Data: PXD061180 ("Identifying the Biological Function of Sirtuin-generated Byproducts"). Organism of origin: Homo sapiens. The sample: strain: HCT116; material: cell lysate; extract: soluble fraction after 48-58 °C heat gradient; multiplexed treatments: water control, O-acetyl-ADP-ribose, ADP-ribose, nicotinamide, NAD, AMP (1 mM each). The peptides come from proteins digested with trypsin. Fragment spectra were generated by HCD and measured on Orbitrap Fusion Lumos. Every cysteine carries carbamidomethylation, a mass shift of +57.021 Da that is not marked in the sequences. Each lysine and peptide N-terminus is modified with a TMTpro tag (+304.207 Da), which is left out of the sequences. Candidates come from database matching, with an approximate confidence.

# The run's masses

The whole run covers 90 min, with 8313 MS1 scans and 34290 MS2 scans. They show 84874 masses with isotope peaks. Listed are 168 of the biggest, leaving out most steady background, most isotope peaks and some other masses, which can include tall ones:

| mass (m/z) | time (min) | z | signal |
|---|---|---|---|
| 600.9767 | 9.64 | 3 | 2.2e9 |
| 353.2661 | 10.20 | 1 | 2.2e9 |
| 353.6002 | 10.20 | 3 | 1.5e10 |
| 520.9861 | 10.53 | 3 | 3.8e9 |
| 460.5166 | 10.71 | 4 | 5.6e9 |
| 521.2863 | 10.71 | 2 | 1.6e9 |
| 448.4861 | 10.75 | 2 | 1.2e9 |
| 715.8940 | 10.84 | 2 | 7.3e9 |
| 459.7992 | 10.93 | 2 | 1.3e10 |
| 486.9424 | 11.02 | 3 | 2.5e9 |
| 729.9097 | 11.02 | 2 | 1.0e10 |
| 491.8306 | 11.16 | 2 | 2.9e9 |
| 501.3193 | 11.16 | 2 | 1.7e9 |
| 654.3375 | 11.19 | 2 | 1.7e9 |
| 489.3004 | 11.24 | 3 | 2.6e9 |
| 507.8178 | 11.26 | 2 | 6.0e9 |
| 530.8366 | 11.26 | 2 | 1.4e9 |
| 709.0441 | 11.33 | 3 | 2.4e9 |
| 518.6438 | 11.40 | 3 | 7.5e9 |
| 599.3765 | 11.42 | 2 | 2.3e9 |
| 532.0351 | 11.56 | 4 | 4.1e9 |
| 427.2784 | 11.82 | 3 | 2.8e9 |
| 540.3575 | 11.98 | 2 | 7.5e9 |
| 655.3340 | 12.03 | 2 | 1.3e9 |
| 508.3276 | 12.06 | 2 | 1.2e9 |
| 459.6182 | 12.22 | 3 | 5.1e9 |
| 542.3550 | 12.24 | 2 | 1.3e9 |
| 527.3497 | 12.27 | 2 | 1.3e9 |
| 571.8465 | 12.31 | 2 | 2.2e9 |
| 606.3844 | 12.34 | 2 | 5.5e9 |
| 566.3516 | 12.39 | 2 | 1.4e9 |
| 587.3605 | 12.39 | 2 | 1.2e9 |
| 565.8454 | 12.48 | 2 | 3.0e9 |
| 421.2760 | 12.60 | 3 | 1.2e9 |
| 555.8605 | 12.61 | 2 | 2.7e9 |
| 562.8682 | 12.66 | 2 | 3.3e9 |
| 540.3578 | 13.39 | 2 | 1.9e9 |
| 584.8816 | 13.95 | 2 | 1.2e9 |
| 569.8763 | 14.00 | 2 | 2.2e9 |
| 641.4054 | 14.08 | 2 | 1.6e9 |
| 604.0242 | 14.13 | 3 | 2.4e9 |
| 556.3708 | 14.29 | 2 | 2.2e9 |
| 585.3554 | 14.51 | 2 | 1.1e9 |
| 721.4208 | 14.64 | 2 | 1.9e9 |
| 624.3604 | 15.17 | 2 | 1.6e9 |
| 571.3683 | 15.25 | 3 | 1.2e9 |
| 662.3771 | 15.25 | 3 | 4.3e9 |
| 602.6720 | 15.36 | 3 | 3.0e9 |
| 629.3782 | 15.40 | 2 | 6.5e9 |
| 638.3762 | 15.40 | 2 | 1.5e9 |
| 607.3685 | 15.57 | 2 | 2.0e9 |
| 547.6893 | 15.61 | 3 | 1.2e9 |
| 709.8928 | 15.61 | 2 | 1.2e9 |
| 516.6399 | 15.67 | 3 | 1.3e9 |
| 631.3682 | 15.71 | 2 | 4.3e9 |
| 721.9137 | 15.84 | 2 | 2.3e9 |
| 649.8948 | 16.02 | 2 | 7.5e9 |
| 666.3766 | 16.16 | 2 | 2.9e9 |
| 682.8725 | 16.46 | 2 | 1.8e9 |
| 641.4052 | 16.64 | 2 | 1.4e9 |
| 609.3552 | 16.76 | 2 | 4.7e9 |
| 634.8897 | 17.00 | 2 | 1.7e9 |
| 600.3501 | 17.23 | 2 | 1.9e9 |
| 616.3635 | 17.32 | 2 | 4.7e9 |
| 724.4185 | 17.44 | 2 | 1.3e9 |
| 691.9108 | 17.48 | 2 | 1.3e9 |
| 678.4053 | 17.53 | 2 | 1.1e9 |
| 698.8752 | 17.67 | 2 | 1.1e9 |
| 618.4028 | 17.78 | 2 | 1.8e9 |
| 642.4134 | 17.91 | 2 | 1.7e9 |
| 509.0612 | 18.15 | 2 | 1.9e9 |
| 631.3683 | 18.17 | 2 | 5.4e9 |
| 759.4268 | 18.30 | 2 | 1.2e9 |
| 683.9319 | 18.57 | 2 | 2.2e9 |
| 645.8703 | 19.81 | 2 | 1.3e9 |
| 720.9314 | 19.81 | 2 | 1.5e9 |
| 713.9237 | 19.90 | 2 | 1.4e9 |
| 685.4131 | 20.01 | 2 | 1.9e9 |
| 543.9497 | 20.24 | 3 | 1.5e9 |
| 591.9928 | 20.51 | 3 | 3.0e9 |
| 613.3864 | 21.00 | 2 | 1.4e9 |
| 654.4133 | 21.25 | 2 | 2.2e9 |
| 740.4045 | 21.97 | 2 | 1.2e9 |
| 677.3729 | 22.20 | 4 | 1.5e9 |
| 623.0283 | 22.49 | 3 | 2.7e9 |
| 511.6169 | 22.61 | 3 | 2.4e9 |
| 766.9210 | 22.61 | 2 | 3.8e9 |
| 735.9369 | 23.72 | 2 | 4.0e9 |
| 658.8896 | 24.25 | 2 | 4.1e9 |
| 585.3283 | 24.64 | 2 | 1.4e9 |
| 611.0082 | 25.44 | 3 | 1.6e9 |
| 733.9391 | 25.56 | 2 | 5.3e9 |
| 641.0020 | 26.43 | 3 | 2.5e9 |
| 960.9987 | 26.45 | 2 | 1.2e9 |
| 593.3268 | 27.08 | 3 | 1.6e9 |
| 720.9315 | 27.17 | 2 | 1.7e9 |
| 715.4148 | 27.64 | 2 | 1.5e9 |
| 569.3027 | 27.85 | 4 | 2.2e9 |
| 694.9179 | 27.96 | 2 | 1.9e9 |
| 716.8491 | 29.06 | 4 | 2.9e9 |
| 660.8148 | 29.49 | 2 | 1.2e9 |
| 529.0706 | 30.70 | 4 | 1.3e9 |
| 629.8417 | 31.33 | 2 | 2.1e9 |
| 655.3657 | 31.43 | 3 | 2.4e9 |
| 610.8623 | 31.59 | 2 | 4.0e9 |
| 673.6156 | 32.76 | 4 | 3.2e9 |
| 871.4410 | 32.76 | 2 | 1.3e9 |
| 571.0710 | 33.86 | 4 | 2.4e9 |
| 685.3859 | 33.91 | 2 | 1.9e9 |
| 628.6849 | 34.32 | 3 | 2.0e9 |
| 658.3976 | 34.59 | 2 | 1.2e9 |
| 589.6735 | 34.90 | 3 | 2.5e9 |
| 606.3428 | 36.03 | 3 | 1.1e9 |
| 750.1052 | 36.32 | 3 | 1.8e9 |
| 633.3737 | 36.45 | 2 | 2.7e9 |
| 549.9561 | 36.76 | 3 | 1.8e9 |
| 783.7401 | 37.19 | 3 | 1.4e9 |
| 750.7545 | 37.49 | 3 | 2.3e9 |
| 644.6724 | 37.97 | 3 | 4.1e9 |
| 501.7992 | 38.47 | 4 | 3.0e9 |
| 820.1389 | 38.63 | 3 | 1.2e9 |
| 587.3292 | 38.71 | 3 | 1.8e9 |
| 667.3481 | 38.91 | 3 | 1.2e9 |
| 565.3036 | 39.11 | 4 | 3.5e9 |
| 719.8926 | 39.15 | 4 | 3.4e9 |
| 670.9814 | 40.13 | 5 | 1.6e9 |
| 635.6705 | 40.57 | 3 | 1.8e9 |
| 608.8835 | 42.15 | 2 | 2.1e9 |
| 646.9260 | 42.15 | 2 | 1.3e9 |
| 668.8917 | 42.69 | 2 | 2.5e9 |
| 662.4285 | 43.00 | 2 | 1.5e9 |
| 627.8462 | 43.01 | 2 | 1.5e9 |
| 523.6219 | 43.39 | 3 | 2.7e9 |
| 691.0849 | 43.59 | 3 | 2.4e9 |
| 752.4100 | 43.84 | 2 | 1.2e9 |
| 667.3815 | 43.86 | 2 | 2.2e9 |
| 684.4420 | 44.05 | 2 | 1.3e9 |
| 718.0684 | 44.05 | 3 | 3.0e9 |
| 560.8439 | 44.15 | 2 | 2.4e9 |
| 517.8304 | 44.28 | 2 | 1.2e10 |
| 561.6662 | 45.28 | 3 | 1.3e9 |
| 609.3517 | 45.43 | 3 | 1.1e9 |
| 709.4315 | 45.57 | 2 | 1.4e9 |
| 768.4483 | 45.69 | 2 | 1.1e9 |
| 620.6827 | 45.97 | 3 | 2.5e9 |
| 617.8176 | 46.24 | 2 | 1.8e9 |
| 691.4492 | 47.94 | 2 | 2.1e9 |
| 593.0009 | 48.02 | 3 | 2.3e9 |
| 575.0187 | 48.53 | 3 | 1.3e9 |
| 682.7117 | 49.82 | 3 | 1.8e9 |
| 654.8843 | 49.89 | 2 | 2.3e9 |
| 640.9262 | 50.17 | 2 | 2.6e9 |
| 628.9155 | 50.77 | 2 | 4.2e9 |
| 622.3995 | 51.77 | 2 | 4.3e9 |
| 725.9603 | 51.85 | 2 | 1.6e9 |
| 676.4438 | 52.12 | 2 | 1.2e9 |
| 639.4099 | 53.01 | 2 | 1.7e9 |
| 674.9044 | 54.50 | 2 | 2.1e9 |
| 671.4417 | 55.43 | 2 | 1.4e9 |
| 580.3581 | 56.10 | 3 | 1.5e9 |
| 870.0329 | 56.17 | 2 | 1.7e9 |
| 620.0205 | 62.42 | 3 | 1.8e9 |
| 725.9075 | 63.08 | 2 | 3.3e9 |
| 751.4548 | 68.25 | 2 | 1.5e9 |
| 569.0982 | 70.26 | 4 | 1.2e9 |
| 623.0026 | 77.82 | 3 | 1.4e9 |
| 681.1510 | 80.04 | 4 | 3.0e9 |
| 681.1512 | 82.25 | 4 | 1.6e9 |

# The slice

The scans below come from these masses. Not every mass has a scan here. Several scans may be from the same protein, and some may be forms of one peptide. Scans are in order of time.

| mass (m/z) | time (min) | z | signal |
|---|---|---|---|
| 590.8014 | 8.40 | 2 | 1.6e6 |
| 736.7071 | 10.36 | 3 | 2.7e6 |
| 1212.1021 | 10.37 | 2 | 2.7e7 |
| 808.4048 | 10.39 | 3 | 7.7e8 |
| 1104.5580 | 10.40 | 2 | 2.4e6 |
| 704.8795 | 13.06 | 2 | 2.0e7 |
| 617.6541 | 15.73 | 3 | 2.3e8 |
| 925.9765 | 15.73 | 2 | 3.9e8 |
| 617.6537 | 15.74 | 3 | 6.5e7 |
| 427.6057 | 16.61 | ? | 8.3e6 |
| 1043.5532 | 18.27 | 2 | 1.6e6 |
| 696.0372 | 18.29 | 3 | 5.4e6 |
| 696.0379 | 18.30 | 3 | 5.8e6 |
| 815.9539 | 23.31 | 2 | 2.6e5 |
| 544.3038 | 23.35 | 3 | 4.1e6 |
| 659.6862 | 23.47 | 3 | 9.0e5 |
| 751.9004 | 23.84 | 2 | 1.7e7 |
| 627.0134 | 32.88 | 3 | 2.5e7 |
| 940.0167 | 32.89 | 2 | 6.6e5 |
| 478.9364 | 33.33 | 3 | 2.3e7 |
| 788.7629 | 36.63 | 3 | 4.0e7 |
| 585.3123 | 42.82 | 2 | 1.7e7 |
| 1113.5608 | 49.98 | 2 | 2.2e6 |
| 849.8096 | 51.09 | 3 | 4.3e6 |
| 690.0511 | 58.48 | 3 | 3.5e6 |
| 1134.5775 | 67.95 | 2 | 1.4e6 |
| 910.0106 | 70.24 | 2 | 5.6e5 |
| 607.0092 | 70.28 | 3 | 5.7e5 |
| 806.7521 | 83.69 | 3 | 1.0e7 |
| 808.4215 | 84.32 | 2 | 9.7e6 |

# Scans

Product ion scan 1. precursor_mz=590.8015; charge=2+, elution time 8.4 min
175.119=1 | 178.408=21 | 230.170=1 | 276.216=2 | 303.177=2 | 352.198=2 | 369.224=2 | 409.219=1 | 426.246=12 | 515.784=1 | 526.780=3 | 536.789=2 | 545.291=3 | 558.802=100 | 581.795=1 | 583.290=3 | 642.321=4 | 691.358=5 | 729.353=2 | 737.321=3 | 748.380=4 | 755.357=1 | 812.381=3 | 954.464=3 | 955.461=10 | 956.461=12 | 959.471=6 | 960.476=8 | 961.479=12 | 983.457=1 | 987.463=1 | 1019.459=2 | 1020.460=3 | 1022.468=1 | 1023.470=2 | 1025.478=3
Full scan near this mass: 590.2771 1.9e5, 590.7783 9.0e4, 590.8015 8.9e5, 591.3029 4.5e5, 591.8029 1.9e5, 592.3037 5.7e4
Match: M(ox)SSEGPPR
Match probability: 0.90
Source protein: Ataxin-2 (ATXN2, Q99700)
What each peak is: 558.80 -> precursor-CH4SO++, 426.25 -> y4, 691.36 -> b4-CH4SO, 748.38 -> b5-CH4SO, 642.32 -> y6, 812.38 -> b5, 729.35 -> y7, 352.20 -> y3-NH3, 369.22 -> y3, 409.22 -> y4-NH3, 755.36 -> b4, 175.12 -> y1, 581.80 -> precursor-H2O++

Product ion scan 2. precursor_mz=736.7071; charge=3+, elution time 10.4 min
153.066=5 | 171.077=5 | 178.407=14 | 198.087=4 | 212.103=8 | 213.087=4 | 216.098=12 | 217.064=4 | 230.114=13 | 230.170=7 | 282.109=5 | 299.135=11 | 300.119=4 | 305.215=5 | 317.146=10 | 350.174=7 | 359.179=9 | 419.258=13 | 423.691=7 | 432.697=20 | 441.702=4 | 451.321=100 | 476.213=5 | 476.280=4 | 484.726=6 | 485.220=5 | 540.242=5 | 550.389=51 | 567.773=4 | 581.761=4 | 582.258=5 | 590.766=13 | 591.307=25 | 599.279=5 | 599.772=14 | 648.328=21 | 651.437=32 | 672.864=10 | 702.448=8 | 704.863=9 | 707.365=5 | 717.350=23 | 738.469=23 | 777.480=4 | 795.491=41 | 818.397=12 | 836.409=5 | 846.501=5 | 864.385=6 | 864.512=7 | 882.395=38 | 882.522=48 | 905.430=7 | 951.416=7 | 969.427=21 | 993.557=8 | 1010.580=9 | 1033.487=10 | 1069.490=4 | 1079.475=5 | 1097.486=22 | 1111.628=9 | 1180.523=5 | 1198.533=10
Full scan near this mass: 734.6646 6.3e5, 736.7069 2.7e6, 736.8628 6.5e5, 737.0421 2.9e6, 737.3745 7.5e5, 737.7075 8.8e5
Match: NGDGSM(ox)SQTQSGSTVK
Match probability: 0.99
Source protein: Protease 1 (P15636, Achromobacter lyticus), a common contaminant
What each peak is: 451.32 -> y1, 550.39 -> y2, 882.52 -> y6, 795.49 -> y5, 882.40 -> b6, 651.44 -> y3, 591.31 -> b3, 717.35 -> b5-H2O, 738.47 -> y4, 1097.49 -> b8, 648.33 -> b4, 969.43 -> b7, 419.26 -> b1, 230.11 -> internal QT, 818.40 -> b6-CH4SO, 216.10 -> internal SQ, 299.14 -> internal SQT-H2O, 1198.53 -> b9, 1033.49 -> b8-CH4SO, 317.15 -> internal SQT, 1111.63 -> y8, 1010.58 -> y7, 212.10 -> internal QT-H2O, 993.56 -> y7-NH3, 951.42 -> b7-H2O, 905.43 -> b7-CH4SO, 864.51 -> y6-H2O, 864.39 -> b6-H2O, 1079.48 -> b8-H2O, 1180.52 -> b9-H2O, 305.22 -> intact tag, 198.09 -> internal SQ-H2O, 777.48 -> y5-H2O, 476.28 -> b2, 1069.49 -> a8

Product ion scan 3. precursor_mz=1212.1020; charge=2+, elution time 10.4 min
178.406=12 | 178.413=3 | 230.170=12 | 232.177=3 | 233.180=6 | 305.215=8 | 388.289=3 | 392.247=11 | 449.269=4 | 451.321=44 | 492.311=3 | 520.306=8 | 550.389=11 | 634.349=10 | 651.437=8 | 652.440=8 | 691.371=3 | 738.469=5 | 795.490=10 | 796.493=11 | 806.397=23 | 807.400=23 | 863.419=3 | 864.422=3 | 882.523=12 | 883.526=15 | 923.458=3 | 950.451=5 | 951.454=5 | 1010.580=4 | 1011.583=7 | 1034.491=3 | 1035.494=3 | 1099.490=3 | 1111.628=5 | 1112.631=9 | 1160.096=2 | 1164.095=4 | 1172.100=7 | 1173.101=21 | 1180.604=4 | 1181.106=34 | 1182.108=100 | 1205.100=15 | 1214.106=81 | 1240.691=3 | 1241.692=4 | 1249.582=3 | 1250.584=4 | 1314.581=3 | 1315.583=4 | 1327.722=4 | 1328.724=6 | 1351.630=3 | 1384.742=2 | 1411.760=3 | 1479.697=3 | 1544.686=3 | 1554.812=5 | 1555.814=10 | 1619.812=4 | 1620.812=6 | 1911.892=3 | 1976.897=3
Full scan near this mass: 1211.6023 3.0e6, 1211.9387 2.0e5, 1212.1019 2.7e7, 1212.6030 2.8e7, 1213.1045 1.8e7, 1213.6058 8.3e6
Compared with scan 2, this peptide measures about 215.09 Da heavier. Shared peaks include that scan's y1, y2, y3, y4, y5, y6, y7 and y8. Shifted by that mass: scan 2's b1 to 634.35 (b4 here), b2 to 691.37 (b5 here), b3 to 806.40 (b6 here), b4 to 863.42 (b7 here).
Match: SGANGDGSM(ox)SQTQSGSTVK
Match probability: 0.99
Source protein: Protease 1 (P15636, Achromobacter lyticus), a common contaminant
What each peak is: 451.32 -> y1, 807.40 -> b6 iso1, 806.40 -> b6, 882.52 -> y6, 392.25 -> b1, 550.39 -> y2, 795.49 -> y5, 634.35 -> b4, 305.22 -> intact tag, 520.31 -> b3, 651.44 -> y3, 738.47 -> y4, 1111.63 -> y8, 951.45 -> b8 iso1, 950.45 -> b8, 449.27 -> b2, 1010.58 -> y7, 691.37 -> b5, 492.31 -> a3, 863.42 -> b7

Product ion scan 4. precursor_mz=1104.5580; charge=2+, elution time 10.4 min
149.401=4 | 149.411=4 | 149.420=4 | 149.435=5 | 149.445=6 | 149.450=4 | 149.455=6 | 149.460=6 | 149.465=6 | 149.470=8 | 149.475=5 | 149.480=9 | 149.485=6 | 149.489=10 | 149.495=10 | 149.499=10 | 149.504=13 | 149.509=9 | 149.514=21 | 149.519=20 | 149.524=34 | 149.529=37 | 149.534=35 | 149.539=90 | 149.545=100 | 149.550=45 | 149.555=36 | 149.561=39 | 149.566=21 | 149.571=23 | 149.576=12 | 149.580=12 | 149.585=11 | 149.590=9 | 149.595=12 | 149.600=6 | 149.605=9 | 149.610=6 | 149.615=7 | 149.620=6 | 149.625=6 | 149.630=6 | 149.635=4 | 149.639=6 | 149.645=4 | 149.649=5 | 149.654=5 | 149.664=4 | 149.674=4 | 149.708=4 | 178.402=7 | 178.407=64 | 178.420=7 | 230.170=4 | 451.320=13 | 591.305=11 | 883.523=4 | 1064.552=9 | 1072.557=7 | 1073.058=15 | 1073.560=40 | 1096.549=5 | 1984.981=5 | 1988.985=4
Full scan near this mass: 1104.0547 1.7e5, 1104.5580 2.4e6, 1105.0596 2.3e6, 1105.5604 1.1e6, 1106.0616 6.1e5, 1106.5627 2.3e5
Match: NGDGSM(ox)SQTQSGSTVK
Match probability: 0.25
Source protein: Protease 1 (P15636, Achromobacter lyticus), a common contaminant, if the peptide is right
What each peak is: 1073.06 -> precursor-CH4SO++ iso1, 451.32 -> y1, 591.31 -> b3, 1072.56 -> precursor-CH4SO++

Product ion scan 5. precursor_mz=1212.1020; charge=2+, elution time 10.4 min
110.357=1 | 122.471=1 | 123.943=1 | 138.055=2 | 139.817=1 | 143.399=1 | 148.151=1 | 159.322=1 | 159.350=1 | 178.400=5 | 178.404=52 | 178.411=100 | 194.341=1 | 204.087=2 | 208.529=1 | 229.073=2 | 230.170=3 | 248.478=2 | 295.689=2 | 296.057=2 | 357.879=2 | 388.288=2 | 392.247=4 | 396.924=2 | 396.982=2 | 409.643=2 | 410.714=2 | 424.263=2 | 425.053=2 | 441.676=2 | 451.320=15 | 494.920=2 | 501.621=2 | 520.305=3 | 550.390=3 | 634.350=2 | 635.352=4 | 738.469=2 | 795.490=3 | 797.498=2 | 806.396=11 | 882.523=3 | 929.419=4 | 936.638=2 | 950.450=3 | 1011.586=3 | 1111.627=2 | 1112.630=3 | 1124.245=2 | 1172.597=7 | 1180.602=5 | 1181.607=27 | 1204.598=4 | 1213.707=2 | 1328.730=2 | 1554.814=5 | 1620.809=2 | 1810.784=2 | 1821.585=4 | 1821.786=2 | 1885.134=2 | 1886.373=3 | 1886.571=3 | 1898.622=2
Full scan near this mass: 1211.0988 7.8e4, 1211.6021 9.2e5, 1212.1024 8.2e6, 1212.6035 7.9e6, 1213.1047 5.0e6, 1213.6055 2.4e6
Same precursor as scan 3 and at about the same time. Recurring here: that scan's b6, b8, y1, y2, y4, y5, y6 and y8.
Match: SGANGDGSM(ox)SQTQSGSTVK
Match probability: 0.99
Source protein: Protease 1 (P15636, Achromobacter lyticus), a common contaminant
What each peak is: 451.32 -> y1, 806.40 -> b6, 392.25 -> b1, 795.49 -> y5, 882.52 -> y6, 520.31 -> b3, 550.39 -> y2, 1112.63 -> y8 iso1, 950.45 -> b8, 1111.63 -> y8, 634.35 -> b4, 738.47 -> y4

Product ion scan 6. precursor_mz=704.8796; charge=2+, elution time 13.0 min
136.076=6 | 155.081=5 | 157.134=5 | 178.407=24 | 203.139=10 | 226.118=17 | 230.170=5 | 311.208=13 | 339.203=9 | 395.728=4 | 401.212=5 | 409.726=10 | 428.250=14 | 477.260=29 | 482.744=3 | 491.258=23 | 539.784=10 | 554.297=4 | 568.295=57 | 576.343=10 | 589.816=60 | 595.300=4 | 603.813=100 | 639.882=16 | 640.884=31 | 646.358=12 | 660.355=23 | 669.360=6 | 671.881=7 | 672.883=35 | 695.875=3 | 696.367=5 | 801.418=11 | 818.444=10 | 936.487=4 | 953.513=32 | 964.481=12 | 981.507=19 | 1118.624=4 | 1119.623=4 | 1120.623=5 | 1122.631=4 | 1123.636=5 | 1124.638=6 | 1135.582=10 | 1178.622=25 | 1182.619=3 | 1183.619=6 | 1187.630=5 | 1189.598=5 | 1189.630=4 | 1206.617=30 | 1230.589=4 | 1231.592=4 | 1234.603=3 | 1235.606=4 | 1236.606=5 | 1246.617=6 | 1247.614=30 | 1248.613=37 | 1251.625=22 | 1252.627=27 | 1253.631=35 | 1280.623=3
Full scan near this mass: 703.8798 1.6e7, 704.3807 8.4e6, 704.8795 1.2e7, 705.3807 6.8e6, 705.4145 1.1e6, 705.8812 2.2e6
Match: RDQNYPGAIA
Match probability: 0.99
Source protein: Protease 1 (P15636, Achromobacter lyticus), a common contaminant
What each peak is: 603.81 -> b8++, 568.30 -> b7++, 953.51 -> a5, 1206.62 -> b8, 1178.62 -> a8, 491.26 -> b5++, 660.36 -> b9++, 981.51 -> b5, 226.12 -> internal PGA, 428.25 -> y5, 964.48 -> b5-NH3, 801.42 -> b4-NH3, 576.34 -> b2, 818.44 -> b4, 539.78 -> b6++, 203.14 -> y2, 1135.58 -> b7, 339.20 -> internal PGAI, 136.08 -> imm(Y), 696.37 -> precursor-NH3++, 1189.60 -> b8-NH3, 595.30 -> b8-NH3++, 482.74 -> b5-NH3++, 695.88 -> precursor-H2O++

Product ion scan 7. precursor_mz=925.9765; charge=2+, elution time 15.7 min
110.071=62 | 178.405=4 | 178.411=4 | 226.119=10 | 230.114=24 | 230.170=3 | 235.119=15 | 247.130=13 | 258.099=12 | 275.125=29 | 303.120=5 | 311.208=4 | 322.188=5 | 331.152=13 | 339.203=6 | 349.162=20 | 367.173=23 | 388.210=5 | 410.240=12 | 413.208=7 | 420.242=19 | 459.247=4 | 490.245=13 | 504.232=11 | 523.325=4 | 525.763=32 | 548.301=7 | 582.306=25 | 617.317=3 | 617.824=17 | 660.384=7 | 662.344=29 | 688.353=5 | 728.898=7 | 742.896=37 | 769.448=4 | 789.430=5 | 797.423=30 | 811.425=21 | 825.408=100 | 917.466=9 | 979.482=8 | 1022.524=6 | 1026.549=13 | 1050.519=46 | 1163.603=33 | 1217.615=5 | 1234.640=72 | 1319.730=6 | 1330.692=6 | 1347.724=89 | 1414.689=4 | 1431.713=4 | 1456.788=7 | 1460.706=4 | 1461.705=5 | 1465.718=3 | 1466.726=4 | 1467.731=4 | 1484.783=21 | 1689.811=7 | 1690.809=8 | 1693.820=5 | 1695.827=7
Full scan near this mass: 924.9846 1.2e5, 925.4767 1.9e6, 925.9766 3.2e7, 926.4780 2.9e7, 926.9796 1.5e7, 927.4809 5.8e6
Match: DQNYPGAIAIHHPN
Match probability: 0.99
Source protein: Protease 1 (P15636, Achromobacter lyticus), a common contaminant
What each peak is: 825.41 -> b4, 1347.72 -> b10, 1234.64 -> b9, 110.07 -> imm(H), 1050.52 -> b7, 742.90 -> b11++, 1163.60 -> b8, 662.34 -> b3, 275.13 -> internal HH, 230.11 -> y2, 367.17 -> y3, 811.43 -> b12++, 1484.78 -> b11, 349.16 -> y3-H2O, 420.24 -> b1, 235.12 -> internal HP, 1026.55 -> y10, 247.13 -> internal HH-CO, 410.24 -> internal PGAIA, 504.23 -> y4, 226.12 -> internal PGA, 917.47 -> precursor-NH3++, 979.48 -> b6, 548.30 -> b2, 1456.79 -> a11, 339.20 -> internal PGAI, 1330.69 -> b10-NH3, 1319.73 -> a10, 1022.52 -> a7, 388.21 -> internal IHH, 1217.62 -> b9-NH3, 688.35 -> y6, 322.19 -> internal AIH, 1414.69 -> y13-NH3, 1431.71 -> y13, 523.33 -> internal PGAIAI, 459.25 -> internal AIHH, 617.32 -> y5

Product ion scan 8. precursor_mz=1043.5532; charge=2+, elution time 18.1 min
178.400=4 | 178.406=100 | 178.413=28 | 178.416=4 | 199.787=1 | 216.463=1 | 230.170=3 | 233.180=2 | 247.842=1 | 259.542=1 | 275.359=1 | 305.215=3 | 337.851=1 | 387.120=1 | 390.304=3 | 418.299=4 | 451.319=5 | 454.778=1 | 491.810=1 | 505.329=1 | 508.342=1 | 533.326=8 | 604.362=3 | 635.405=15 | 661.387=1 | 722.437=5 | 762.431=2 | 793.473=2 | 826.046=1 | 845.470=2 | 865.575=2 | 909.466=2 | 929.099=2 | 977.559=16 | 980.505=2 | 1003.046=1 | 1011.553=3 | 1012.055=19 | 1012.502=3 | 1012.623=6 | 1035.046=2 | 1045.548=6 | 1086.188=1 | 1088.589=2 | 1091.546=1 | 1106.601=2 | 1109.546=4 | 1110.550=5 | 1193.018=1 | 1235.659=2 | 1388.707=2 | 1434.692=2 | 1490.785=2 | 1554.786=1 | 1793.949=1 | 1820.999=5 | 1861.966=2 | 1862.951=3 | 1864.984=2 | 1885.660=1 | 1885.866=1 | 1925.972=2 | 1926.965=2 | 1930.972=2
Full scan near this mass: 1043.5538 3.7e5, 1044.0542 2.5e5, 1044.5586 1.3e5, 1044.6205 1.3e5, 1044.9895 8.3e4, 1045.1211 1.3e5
Match: IDAGTM(ox)AEPSASPSK
Match probability: 0.99
Source protein: Uncharacterized protein C9orf40 (C9orf40, Q8IXQ3)
What each peak is: 977.56 -> y7, 635.41 -> y3, 533.33 -> b2, 1045.55 -> b8-CH4SO, 722.44 -> y4, 451.32 -> y1, 1110.55 -> b8 iso1, 418.30 -> b1, 1109.55 -> b8, 390.30 -> a1, 1011.55 -> precursor-CH4SO++, 305.22 -> intact tag, 604.36 -> b3, 909.47 -> b6, 1035.05 -> precursor-NH3++, 793.47 -> y5, 845.47 -> b6-CH4SO, 762.43 -> b5, 980.51 -> b7, 1106.60 -> y8, 1088.59 -> y8-H2O, 661.39 -> b4, 505.33 -> a2, 1091.55 -> b8-H2O

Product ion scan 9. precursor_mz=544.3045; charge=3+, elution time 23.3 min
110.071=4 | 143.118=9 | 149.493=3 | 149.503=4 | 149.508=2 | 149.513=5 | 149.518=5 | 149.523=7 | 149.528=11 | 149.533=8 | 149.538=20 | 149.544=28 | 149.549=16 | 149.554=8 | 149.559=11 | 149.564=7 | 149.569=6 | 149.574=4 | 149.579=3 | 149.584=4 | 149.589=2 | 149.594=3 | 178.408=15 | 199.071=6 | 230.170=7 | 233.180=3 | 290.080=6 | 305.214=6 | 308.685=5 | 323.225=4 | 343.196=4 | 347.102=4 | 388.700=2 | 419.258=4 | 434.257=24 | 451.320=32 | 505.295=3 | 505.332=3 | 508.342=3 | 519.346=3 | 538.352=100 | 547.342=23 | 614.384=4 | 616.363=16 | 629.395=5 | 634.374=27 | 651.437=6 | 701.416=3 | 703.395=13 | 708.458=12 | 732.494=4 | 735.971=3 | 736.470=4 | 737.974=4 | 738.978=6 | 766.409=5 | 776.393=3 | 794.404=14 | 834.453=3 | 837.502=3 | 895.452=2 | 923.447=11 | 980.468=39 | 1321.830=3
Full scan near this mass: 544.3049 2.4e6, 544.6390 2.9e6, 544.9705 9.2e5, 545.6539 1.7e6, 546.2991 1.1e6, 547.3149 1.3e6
Match: ELSCEGISK
Match probability: 0.99
Source protein: Protein transport protein Sec23B (SEC23B, Q15437)
What each peak is: 538.35 -> y2, 980.47 -> b6, 451.32 -> y1, 634.37 -> b3, 434.26 -> b1, 547.34 -> b2, 616.36 -> b3-H2O, 794.40 -> b4, 708.46 -> y4, 923.45 -> b5, 651.44 -> y3, 305.21 -> intact tag, 290.08 -> internal CE, 766.41 -> a4, 347.10 -> internal CEG, 419.26 -> y5++, 776.39 -> b4-H2O, 519.35 -> a2, 837.50 -> y5, 895.45 -> a5

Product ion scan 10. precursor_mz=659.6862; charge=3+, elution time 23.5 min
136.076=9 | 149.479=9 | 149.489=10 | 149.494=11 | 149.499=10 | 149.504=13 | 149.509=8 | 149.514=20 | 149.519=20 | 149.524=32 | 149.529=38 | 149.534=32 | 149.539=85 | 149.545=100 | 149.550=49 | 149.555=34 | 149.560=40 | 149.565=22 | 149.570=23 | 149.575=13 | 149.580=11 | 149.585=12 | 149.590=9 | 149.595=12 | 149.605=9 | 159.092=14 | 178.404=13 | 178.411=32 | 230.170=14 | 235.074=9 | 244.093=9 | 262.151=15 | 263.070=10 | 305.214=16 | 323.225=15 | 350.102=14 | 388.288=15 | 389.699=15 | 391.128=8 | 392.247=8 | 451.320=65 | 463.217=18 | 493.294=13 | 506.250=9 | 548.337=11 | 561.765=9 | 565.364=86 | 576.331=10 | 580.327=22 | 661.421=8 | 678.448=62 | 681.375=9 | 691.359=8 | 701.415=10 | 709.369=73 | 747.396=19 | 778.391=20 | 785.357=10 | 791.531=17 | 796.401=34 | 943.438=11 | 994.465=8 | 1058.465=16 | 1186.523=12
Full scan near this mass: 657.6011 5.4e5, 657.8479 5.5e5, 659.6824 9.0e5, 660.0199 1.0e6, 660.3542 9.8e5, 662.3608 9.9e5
Match: STSESM(ox)DQLLNK
Match probability: 0.99
Source protein: Ataxin-2 (ATXN2, Q99700)
What each peak is: 565.36 -> y2, 709.37 -> b4, 451.32 -> y1, 678.45 -> y3, 796.40 -> b5, 580.33 -> b3, 778.39 -> b5-H2O, 791.53 -> y4, 305.21 -> intact tag, 1058.47 -> b7, 350.10 -> internal SM(ox)D, 493.29 -> b2, 1186.52 -> b8, 548.34 -> y2-NH3, 943.44 -> b6, 681.38 -> a4, 661.42 -> y3-NH3, 994.47 -> b7-CH4SO, 391.13 -> internal M(ox)DQ, 392.25 -> b1, 691.36 -> b4-H2O

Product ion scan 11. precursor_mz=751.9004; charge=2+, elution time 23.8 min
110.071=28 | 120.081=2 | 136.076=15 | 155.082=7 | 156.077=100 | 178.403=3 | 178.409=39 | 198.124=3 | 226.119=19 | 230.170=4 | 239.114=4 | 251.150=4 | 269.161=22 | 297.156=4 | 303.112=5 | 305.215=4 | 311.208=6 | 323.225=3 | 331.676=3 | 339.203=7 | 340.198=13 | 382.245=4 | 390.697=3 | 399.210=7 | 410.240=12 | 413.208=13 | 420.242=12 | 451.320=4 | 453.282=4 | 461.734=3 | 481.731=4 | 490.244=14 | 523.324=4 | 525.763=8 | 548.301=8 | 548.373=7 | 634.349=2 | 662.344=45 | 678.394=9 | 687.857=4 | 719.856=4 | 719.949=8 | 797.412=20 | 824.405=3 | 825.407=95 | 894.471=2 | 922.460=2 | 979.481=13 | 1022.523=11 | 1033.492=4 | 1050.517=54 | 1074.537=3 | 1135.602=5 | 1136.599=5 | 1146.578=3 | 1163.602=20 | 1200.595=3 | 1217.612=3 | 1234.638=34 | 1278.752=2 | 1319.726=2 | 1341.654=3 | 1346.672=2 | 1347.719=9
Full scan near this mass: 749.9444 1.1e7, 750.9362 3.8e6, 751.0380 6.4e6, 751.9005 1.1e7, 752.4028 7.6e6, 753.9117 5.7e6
Compared with scan 7, the neutral mass is about 348.15 Da lighter. Recurring here: scan 7's b2, b3, b4, b6, b7, b8, b9 and b10. Shifted by that mass: that scan's y4 to 156.08 (y1 here), y5 to 269.16 (y2 here), y6 to 340.20 (y3 here), y10 to 678.39 (y7 here).
Match: DQNYPGAIAIH
Match probability: 0.99
Source protein: Protease 1 (P15636, Achromobacter lyticus), a common contaminant
What each peak is: 156.08 -> y1, 825.41 -> b4, 1050.52 -> b7, 662.34 -> b3, 1234.64 -> b9, 110.07 -> imm(H), 269.16 -> y2, 797.41 -> a4, 1163.60 -> b8, 226.12 -> internal PGA, 136.08 -> imm(Y), 340.20 -> y3, 979.48 -> b6, 410.24 -> internal PGAIA, 420.24 -> b1, 1022.52 -> a7, 678.39 -> y7, 1347.72 -> b10, 548.30 -> b2, 339.20 -> internal PGAI, 155.08 -> internal PG, 1136.60 -> a8 iso1, 1135.60 -> a8, 251.15 -> y2-H2O, 523.32 -> internal PGAIAI, 305.22 -> intact tag, 453.28 -> y4, 1033.49 -> b7-NH3, 1217.61 -> b9-NH3, 1146.58 -> b8-NH3, 894.47 -> a5, 922.46 -> b5, 634.35 -> a3, 1319.73 -> a10

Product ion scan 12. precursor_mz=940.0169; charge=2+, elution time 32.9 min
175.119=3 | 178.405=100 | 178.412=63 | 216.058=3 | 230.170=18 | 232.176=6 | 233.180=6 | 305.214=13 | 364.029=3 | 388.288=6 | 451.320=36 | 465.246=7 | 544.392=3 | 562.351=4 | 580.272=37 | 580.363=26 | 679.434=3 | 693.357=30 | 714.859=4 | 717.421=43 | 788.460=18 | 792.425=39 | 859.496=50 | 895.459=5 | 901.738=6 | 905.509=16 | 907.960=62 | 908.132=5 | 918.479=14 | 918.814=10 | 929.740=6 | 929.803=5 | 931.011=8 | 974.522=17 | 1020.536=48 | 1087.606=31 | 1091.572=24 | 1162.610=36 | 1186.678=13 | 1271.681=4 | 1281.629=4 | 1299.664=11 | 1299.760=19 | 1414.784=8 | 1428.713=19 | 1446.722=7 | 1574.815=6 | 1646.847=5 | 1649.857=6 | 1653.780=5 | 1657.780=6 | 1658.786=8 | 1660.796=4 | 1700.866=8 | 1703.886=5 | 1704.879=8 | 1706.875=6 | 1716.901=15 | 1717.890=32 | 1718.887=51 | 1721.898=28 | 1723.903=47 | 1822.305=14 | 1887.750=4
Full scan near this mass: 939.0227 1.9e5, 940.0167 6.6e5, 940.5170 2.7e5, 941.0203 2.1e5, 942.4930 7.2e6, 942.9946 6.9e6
Match: CDLVLDAAHEK
Match probability: 0.99
Source protein: Ataxin-2 (ATXN2, Q99700)
What each peak is: 859.50 -> y5, 1020.54 -> b6, 717.42 -> y3, 792.43 -> b4, 580.27 -> b2, 1162.61 -> b8, 451.32 -> y1, 1087.61 -> y7, 693.36 -> b3, 580.36 -> y2, 1091.57 -> b7, 1428.71 -> b10, 1299.76 -> y9, 788.46 -> y4, 974.52 -> y6, 905.51 -> b5, 305.21 -> intact tag, 1186.68 -> y8, 1299.66 -> b9, 931.01 -> precursor-H2O++, 1414.78 -> y10, 465.25 -> b1, 1271.68 -> a9, 562.35 -> y2-H2O, 714.86 -> b10++

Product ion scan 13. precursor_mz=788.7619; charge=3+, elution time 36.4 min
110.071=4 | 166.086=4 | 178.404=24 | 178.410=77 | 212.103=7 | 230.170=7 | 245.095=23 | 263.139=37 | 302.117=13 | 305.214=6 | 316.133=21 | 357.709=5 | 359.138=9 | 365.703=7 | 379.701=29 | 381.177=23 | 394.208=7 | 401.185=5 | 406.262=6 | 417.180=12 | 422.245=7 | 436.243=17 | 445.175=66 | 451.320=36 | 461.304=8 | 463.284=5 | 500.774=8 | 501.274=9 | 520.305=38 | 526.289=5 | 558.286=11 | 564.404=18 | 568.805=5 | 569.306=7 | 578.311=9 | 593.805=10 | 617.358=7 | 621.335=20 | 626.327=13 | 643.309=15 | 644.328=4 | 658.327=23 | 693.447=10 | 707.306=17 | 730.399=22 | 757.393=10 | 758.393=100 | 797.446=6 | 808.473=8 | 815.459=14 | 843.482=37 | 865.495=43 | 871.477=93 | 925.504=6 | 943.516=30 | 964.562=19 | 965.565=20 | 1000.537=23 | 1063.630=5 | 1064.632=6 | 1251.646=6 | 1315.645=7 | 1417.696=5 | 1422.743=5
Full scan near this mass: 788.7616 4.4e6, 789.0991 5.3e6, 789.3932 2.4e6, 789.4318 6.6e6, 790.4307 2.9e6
Match: TGGPPTQGPGM(ox)VVGDELK
Match probability: 0.80
Alternative assignments: TGGPPTQGP(ox)GMVVGDELK (0.20)
Source protein: Protein transport protein Sec23B (SEC23B, Q15437)
What each peak is, taking the likeliest candidate: 865.50 -> y5, 520.31 -> b3, 451.32 -> y1, 943.52 -> b7, 1000.54 -> b8, 965.57 -> y6 iso1, 964.56 -> y6, 564.40 -> y2, 815.46 -> b6, 302.12 -> internal PGM(ox), 693.45 -> y3, 359.14 -> internal GPGM(ox), 808.47 -> y4, 212.10 -> internal GGP, 617.36 -> b4, 406.26 -> b1, 1064.63 -> y7 iso1, 925.50 -> b7-H2O, 305.21 -> intact tag, 797.45 -> b6-H2O, 401.19 -> internal PGM(ox)V, 1063.63 -> y7, 463.28 -> b2

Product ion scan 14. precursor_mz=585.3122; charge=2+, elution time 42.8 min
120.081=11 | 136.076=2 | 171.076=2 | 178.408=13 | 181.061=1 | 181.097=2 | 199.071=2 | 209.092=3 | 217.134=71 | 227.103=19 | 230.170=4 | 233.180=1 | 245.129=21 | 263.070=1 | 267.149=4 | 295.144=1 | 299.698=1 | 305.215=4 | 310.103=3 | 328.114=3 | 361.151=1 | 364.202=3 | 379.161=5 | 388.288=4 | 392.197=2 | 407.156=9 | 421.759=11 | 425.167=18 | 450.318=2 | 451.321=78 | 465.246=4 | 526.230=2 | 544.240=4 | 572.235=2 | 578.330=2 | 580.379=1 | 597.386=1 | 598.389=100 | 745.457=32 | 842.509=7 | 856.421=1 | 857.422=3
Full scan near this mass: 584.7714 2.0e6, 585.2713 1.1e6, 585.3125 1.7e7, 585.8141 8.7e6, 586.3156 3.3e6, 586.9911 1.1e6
Match: no confident match

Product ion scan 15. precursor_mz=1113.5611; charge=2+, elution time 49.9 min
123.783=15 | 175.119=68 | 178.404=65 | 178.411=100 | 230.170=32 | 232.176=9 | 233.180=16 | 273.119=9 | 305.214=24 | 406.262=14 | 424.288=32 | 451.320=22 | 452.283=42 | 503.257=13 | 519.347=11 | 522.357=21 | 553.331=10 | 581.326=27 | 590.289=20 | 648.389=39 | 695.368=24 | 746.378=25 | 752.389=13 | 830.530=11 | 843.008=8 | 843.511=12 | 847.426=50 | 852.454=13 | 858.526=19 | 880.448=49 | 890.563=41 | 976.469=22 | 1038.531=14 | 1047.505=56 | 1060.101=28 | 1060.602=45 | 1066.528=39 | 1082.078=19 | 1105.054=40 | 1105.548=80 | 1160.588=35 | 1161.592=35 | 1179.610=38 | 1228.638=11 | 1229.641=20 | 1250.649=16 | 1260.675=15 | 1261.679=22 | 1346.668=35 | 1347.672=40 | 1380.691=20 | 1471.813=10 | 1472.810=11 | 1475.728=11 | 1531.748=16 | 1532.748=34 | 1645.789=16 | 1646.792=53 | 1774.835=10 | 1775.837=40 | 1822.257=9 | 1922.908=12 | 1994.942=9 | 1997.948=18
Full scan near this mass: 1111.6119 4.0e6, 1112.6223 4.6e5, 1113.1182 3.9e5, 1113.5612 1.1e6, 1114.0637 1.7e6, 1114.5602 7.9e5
Match: FENGQWIAETGVSGGVDR
Match probability: 0.99
Source protein: Protein chibby homolog 1 (CBY1, Q9Y3M2)
What each peak is: 1105.55 -> precursor-NH3++ iso1, 175.12 -> y1, 1047.51 -> y11, 847.43 -> y9, 880.45 -> b5, 452.28 -> b1, 1105.05 -> precursor-NH3++, 1347.67 -> y13 iso1, 1066.53 -> b6, 1179.61 -> b7, 1346.67 -> y13, 1161.59 -> b7-H2O, 1160.59 -> y12, 424.29 -> a1, 581.33 -> b2, 746.38 -> y8, 305.21 -> intact tag, 695.37 -> b3, 976.47 -> y10, 590.29 -> y6, 1645.79 -> y16, 1531.75 -> y15, 1250.65 -> b8, 1038.53 -> a6, 852.45 -> a5, 503.26 -> y5, 752.39 -> b4, 1774.84 -> y17, 553.33 -> a2, 273.12 -> y2-NH3

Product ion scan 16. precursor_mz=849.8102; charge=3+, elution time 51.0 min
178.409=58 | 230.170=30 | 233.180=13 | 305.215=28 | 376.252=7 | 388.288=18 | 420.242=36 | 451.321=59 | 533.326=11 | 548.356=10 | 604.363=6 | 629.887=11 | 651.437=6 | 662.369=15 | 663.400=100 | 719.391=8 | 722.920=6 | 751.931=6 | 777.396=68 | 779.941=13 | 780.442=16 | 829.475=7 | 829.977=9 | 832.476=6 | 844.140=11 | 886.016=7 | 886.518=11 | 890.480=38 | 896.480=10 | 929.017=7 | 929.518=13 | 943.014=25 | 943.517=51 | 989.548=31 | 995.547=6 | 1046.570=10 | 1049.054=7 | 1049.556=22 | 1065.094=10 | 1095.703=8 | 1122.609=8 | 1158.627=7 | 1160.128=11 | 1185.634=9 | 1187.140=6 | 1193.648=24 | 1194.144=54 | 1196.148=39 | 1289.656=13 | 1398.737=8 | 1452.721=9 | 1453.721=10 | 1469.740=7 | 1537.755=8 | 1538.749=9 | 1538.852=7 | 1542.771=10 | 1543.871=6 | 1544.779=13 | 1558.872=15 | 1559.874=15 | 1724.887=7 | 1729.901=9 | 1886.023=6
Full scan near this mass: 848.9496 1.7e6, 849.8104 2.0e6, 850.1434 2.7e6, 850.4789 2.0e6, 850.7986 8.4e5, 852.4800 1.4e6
Match: DLEDIVGGGEYKPDK
Match probability: 0.99
Source protein: CD99 antigen-like protein 2 (CD99L2, Q8TCZ2)
What each peak is: 663.40 -> y3, 777.40 -> b4, 451.32 -> y1, 943.52 -> b12++ iso1, 890.48 -> b5, 420.24 -> b1, 989.55 -> b6, 305.22 -> intact tag, 943.01 -> b12++, 780.44 -> y9++ iso1, 1559.87 -> y9 iso1, 662.37 -> b3, 1558.87 -> y9, 779.94 -> y9++, 1289.66 -> b10, 886.52 -> y11++ iso1, 629.89 -> y5++, 844.14 -> precursor-NH3+++, 533.33 -> b2, 1453.72 -> b11 iso1, 548.36 -> y4++, 1046.57 -> b7, 829.98 -> y10++ iso1, 1452.72 -> b11, 1095.70 -> y4, 829.48 -> y10++, 1049.05 -> b14++, 886.02 -> y11++, 722.92 -> y7++

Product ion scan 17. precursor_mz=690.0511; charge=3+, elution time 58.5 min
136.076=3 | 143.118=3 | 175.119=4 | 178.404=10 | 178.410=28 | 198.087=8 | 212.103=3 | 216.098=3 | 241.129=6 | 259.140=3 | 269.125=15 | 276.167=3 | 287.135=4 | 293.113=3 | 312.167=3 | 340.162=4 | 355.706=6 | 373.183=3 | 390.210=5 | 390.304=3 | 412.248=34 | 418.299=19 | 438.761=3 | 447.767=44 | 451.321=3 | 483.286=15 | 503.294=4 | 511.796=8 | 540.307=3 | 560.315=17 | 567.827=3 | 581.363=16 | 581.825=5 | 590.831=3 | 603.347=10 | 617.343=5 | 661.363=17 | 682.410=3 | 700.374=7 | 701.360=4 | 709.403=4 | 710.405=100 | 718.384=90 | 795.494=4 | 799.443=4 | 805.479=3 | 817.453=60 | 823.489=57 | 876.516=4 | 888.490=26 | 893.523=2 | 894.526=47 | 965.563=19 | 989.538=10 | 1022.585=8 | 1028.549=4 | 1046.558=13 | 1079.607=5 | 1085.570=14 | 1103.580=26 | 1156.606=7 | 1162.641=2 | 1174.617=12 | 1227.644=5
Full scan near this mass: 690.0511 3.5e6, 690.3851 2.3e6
Match: IYELAAGGTAVGTGLNTR
Match probability: 0.99
Source protein: Fumarate hydratase, mitochondrial (FH, P07954)
What each peak is: 710.41 -> b3, 718.38 -> y7, 817.45 -> y8, 823.49 -> b4, 894.53 -> b5, 888.49 -> y9, 1103.58 -> y12, 965.56 -> b6, 418.30 -> b1, 661.36 -> y6, 560.32 -> y5, 581.36 -> b2, 1085.57 -> y12-H2O, 1046.56 -> y11, 1174.62 -> y13, 989.54 -> y10, 1022.59 -> b7, 198.09 -> internal NT-H2O, 700.37 -> y7-H2O, 1156.61 -> y13-H2O, 390.21 -> y3, 1079.61 -> b8, 1227.64 -> y14-H2O, 175.12 -> y1, 799.44 -> y8-H2O, 503.29 -> y4, 795.49 -> a4, 701.36 -> y7-NH3, 287.14 -> internal AGGT, 1028.55 -> y11-H2O, 876.52 -> b5-H2O, 682.41 -> a3, 216.10 -> internal NT, 390.30 -> a1, 276.17 -> y2, 373.18 -> y3-NH3, 259.14 -> y2-NH3, 136.08 -> imm(Y), 293.11 -> internal YE, 805.48 -> b4-H2O, 1162.64 -> b9-H2O

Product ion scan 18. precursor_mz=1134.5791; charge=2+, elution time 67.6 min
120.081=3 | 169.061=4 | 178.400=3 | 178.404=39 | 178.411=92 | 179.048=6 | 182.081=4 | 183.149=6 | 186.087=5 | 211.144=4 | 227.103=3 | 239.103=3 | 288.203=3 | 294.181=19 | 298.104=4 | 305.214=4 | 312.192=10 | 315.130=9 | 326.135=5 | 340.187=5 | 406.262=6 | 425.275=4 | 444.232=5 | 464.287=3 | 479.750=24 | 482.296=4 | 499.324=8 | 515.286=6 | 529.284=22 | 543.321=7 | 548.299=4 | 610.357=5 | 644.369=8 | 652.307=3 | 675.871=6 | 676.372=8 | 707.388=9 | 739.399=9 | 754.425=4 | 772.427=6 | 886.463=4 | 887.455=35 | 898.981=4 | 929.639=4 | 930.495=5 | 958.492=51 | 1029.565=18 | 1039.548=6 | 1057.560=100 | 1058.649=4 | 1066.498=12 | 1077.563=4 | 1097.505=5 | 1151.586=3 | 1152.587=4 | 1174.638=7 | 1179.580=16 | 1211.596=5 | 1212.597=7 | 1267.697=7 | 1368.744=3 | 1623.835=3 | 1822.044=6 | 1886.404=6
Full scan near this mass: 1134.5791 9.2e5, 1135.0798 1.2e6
Match: THTQDAVPLTLGQEFSGY
Match probability: 0.99
Source protein: Fumarate hydratase, mitochondrial (FH, P07954)
What each peak is: 1057.56 -> b7, 958.49 -> b6, 887.46 -> b5, 294.18 -> internal PLT-H2O, 1029.57 -> a7, 312.19 -> internal PLT, 315.13 -> internal QDA, 676.37 -> b10-H2O++ iso1, 644.37 -> b3, 1267.70 -> b9, 543.32 -> b2, 1212.60 -> y11 iso1, 406.26 -> b1, 772.43 -> b4, 675.87 -> b10-H2O++, 1039.55 -> b7-H2O, 326.14 -> y3, 1211.60 -> y11, 610.36 -> internal PLTLGQ, 930.50 -> a6, 182.08 -> y1, 305.21 -> intact tag, 425.28 -> internal PLTL, 482.30 -> internal PLTLG, 239.10 -> y2, 120.08 -> imm(F), 1368.74 -> b10

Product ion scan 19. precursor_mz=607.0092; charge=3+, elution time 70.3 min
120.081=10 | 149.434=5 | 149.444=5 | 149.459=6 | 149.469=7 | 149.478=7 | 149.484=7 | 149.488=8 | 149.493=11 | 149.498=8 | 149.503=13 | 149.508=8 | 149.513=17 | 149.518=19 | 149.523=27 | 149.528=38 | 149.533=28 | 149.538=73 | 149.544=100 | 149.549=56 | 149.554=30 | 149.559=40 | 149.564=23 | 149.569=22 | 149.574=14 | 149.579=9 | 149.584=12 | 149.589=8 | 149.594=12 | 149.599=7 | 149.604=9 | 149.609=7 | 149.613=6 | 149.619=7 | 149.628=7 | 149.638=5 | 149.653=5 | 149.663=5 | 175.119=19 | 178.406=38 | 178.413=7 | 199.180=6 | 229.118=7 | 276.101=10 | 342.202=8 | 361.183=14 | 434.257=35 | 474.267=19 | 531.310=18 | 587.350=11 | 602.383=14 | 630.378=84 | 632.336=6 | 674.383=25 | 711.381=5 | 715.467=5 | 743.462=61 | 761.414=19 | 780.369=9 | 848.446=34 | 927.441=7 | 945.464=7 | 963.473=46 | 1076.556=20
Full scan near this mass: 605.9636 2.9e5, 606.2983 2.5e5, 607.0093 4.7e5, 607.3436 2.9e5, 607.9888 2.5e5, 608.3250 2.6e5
Match: EPVLLDSSSILADR
Match probability: 0.99
Source protein: Protein transport protein Sec23B (SEC23B, Q15437) (or a close relative)
What each peak is: 630.38 -> b3, 743.46 -> b4, 963.47 -> y9, 434.26 -> b1, 848.45 -> y8, 674.38 -> y6, 1076.56 -> y10, 761.41 -> y7, 175.12 -> y1, 474.27 -> y4, 531.31 -> b2, 602.38 -> a3, 361.18 -> y3, 587.35 -> y5, 342.20 -> internal LLD, 945.46 -> y9-H2O, 715.47 -> a4

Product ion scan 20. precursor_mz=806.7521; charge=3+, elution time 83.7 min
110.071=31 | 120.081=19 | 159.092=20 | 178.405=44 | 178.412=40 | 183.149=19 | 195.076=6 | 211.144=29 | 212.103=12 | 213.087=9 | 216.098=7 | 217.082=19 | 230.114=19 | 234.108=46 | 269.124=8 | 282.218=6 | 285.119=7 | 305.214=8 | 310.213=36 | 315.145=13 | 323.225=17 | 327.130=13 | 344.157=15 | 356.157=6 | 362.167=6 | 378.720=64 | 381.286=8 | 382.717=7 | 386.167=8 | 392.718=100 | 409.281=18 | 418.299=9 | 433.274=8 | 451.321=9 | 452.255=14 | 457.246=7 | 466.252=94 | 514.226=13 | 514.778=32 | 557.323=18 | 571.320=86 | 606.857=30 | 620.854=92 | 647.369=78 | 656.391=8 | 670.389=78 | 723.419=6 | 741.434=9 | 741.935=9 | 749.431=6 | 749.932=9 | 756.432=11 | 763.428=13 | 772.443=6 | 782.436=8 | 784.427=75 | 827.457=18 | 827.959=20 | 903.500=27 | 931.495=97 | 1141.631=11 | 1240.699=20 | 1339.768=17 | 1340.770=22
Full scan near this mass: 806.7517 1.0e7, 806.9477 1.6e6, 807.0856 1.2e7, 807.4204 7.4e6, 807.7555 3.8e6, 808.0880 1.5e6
Match: LNDHFPLVVWQTGSGTQTN
Match probability: 0.99
Source protein: Fumarate hydratase, mitochondrial (FH, P07954)
What each peak is: 392.72 -> b4++, 931.50 -> b5, 466.25 -> b5++, 620.85 -> b8++, 571.32 -> b7++, 647.37 -> b3, 670.39 -> b9++, 784.43 -> b4, 234.11 -> y2, 310.21 -> internal PLV, 514.78 -> b6++, 110.07 -> imm(H), 211.14 -> internal PL, 903.50 -> a5, 1340.77 -> b9 iso1, 1240.70 -> b8, 827.96 -> b11++ iso1, 159.09 -> imm(W), 120.08 -> imm(F), 217.08 -> y2-NH3, 183.15 -> internal PL-CO, 230.11 -> internal QT, 409.28 -> internal PLVV, 827.46 -> b11++, 1339.77 -> b9, 344.16 -> y3-H2O, 763.43 -> b10++, 315.15 -> internal WQ, 212.10 -> internal QT-H2O, 756.43 -> a4, 1141.63 -> b7, 418.30 -> b1, 305.21 -> intact tag, 457.25 -> b5-H2O++, 216.10 -> y2-H2O, 723.42 -> internal PLVVWQ, 362.17 -> y3

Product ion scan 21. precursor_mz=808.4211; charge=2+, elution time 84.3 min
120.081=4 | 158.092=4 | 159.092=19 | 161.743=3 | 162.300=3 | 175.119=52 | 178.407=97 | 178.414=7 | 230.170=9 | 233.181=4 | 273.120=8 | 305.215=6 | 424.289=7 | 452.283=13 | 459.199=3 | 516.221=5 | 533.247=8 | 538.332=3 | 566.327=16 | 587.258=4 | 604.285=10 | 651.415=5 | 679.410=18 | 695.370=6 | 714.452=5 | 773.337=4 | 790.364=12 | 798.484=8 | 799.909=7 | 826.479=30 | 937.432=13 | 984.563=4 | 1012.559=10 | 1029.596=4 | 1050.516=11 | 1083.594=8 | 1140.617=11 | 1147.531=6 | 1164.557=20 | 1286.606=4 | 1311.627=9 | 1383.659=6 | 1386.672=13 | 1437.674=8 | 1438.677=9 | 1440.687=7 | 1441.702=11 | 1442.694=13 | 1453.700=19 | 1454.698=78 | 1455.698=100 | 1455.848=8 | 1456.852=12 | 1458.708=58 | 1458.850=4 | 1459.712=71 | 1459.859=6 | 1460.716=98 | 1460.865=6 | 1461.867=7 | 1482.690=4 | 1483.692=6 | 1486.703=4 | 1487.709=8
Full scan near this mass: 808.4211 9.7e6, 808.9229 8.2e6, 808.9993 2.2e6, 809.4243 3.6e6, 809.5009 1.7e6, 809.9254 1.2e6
Match: FNLFWAGWDR
Match probability: 0.99
Source protein: Protease 1 (P15636, Achromobacter lyticus), a common contaminant
What each peak is: 175.12 -> y1, 826.48 -> b4, 1164.56 -> y9, 159.09 -> imm(W), 679.41 -> b3, 566.33 -> b2, 937.43 -> y7, 452.28 -> b1, 790.36 -> y6, 1050.52 -> y8, 1140.62 -> b7, 604.29 -> y5, 1012.56 -> b5, 798.48 -> a4, 273.12 -> y2-NH3, 1083.59 -> b6, 533.25 -> y4, 799.91 -> precursor-NH3++, 424.29 -> a1, 1147.53 -> y9-NH3, 305.22 -> intact tag, 651.42 -> a3, 516.22 -> y4-NH3, 984.56 -> a5, 120.08 -> imm(F), 158.09 -> y1-NH3, 773.34 -> y6-NH3, 587.26 -> y5-NH3, 459.20 -> y3-NH3, 538.33 -> a2

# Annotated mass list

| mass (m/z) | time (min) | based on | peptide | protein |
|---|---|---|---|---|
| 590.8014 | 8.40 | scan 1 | M(ox)SSEGPPR | ATXN2 |
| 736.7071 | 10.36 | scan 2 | NGDGSM(ox)SQTQSGSTVK | Protease 1 (P15636) of Achromobacter lyticus, a contaminant |
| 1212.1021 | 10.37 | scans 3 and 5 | SGANGDGSM(ox)SQTQSGSTVK | Protease 1 (P15636) of Achromobacter lyticus, a contaminant |
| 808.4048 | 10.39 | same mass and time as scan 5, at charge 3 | SGANGDGSM(ox)SQTQSGSTVK | Protease 1 (P15636) of Achromobacter lyticus, a contaminant |
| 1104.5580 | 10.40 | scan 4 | NGDGSM(ox)SQTQSGSTVK (only a guess) | Protease 1 (P15636) of Achromobacter lyticus, a contaminant, if the peptide is right |
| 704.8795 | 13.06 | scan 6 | RDQNYPGAIA | Protease 1 (P15636) of Achromobacter lyticus, a contaminant |
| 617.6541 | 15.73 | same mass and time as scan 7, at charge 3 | DQNYPGAIAIHHPN | Protease 1 (P15636) of Achromobacter lyticus, a contaminant |
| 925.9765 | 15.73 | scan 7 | DQNYPGAIAIHHPN | Protease 1 (P15636) of Achromobacter lyticus, a contaminant |
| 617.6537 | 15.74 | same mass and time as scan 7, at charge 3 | DQNYPGAIAIHHPN | Protease 1 (P15636) of Achromobacter lyticus, a contaminant |
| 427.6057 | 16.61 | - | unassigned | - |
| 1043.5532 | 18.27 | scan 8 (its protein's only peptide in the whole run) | IDAGTM(ox)AEPSASPSK | C9orf40 (rests on one peptide) |
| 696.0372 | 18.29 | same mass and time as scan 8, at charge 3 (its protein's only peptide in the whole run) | IDAGTM(ox)AEPSASPSK | C9orf40 (rests on one peptide) |
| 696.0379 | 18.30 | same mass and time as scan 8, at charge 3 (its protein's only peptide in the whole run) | IDAGTM(ox)AEPSASPSK | C9orf40 (rests on one peptide) |
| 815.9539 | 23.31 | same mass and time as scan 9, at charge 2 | ELSCEGISK | SEC23B |
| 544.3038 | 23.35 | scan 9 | ELSCEGISK | SEC23B |
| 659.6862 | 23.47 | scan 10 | STSESM(ox)DQLLNK | ATXN2 |
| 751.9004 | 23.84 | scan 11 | DQNYPGAIAIH | Protease 1 (P15636) of Achromobacter lyticus, a contaminant |
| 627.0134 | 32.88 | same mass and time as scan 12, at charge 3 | CDLVLDAAHEK | ATXN2 |
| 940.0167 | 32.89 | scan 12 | CDLVLDAAHEK | ATXN2 |
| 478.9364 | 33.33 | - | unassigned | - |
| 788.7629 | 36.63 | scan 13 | TGGPPTQGPGM(ox)VVGDELK (site uncertain) | SEC23B |
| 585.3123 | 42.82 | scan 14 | unassigned | - |
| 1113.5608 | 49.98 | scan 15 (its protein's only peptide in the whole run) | FENGQWIAETGVSGGVDR | CBY1 (rests on one peptide) |
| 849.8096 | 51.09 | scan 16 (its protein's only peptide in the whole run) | DLEDIVGGGEYKPDK | CD99L2 (rests on one peptide) |
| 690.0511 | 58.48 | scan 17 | IYELAAGGTAVGTGLNTR | FH |
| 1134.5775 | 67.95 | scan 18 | THTQDAVPLTLGQEFSGY | FH |
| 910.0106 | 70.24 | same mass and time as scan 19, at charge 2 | EPVLLDSSSILADR | SEC23B (or a close relative) |
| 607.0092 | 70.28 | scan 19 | EPVLLDSSSILADR | SEC23B (or a close relative) |
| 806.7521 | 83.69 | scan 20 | LNDHFPLVVWQTGSGTQTN | FH |
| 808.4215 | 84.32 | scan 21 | FNLFWAGWDR | Protease 1 (P15636) of Achromobacter lyticus, a contaminant |

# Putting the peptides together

- Scans 1, 10 and 12: 3 peptides of Ataxin-2 (ATXN2, Q99700). These scans cover residues 301-311, 615-622 and 810-821 of its 1313 residues.
- Scans 2, 3, 5, 6, 7, 11 and 21: 6 peptides of Protease 1 (P15636, Achromobacter lyticus), a common contaminant. These scans cover residues 293-311 and 332-356 of its 653 residues. Scan 4 may belong here too.
- Scans 9, 13 and 19: 3 peptides of Protein transport protein Sec23B (SEC23B, Q15437). These scans cover residues 177-185, 292-309 and 635-648 of its 767 residues. 1 of the peptides could also come from a close relative.
- Scans 17, 18 and 20: 3 peptides of Fumarate hydratase, mitochondrial (FH, P07954). These scans cover residues 132-150, 234-251 and 269-286 of its 510 residues.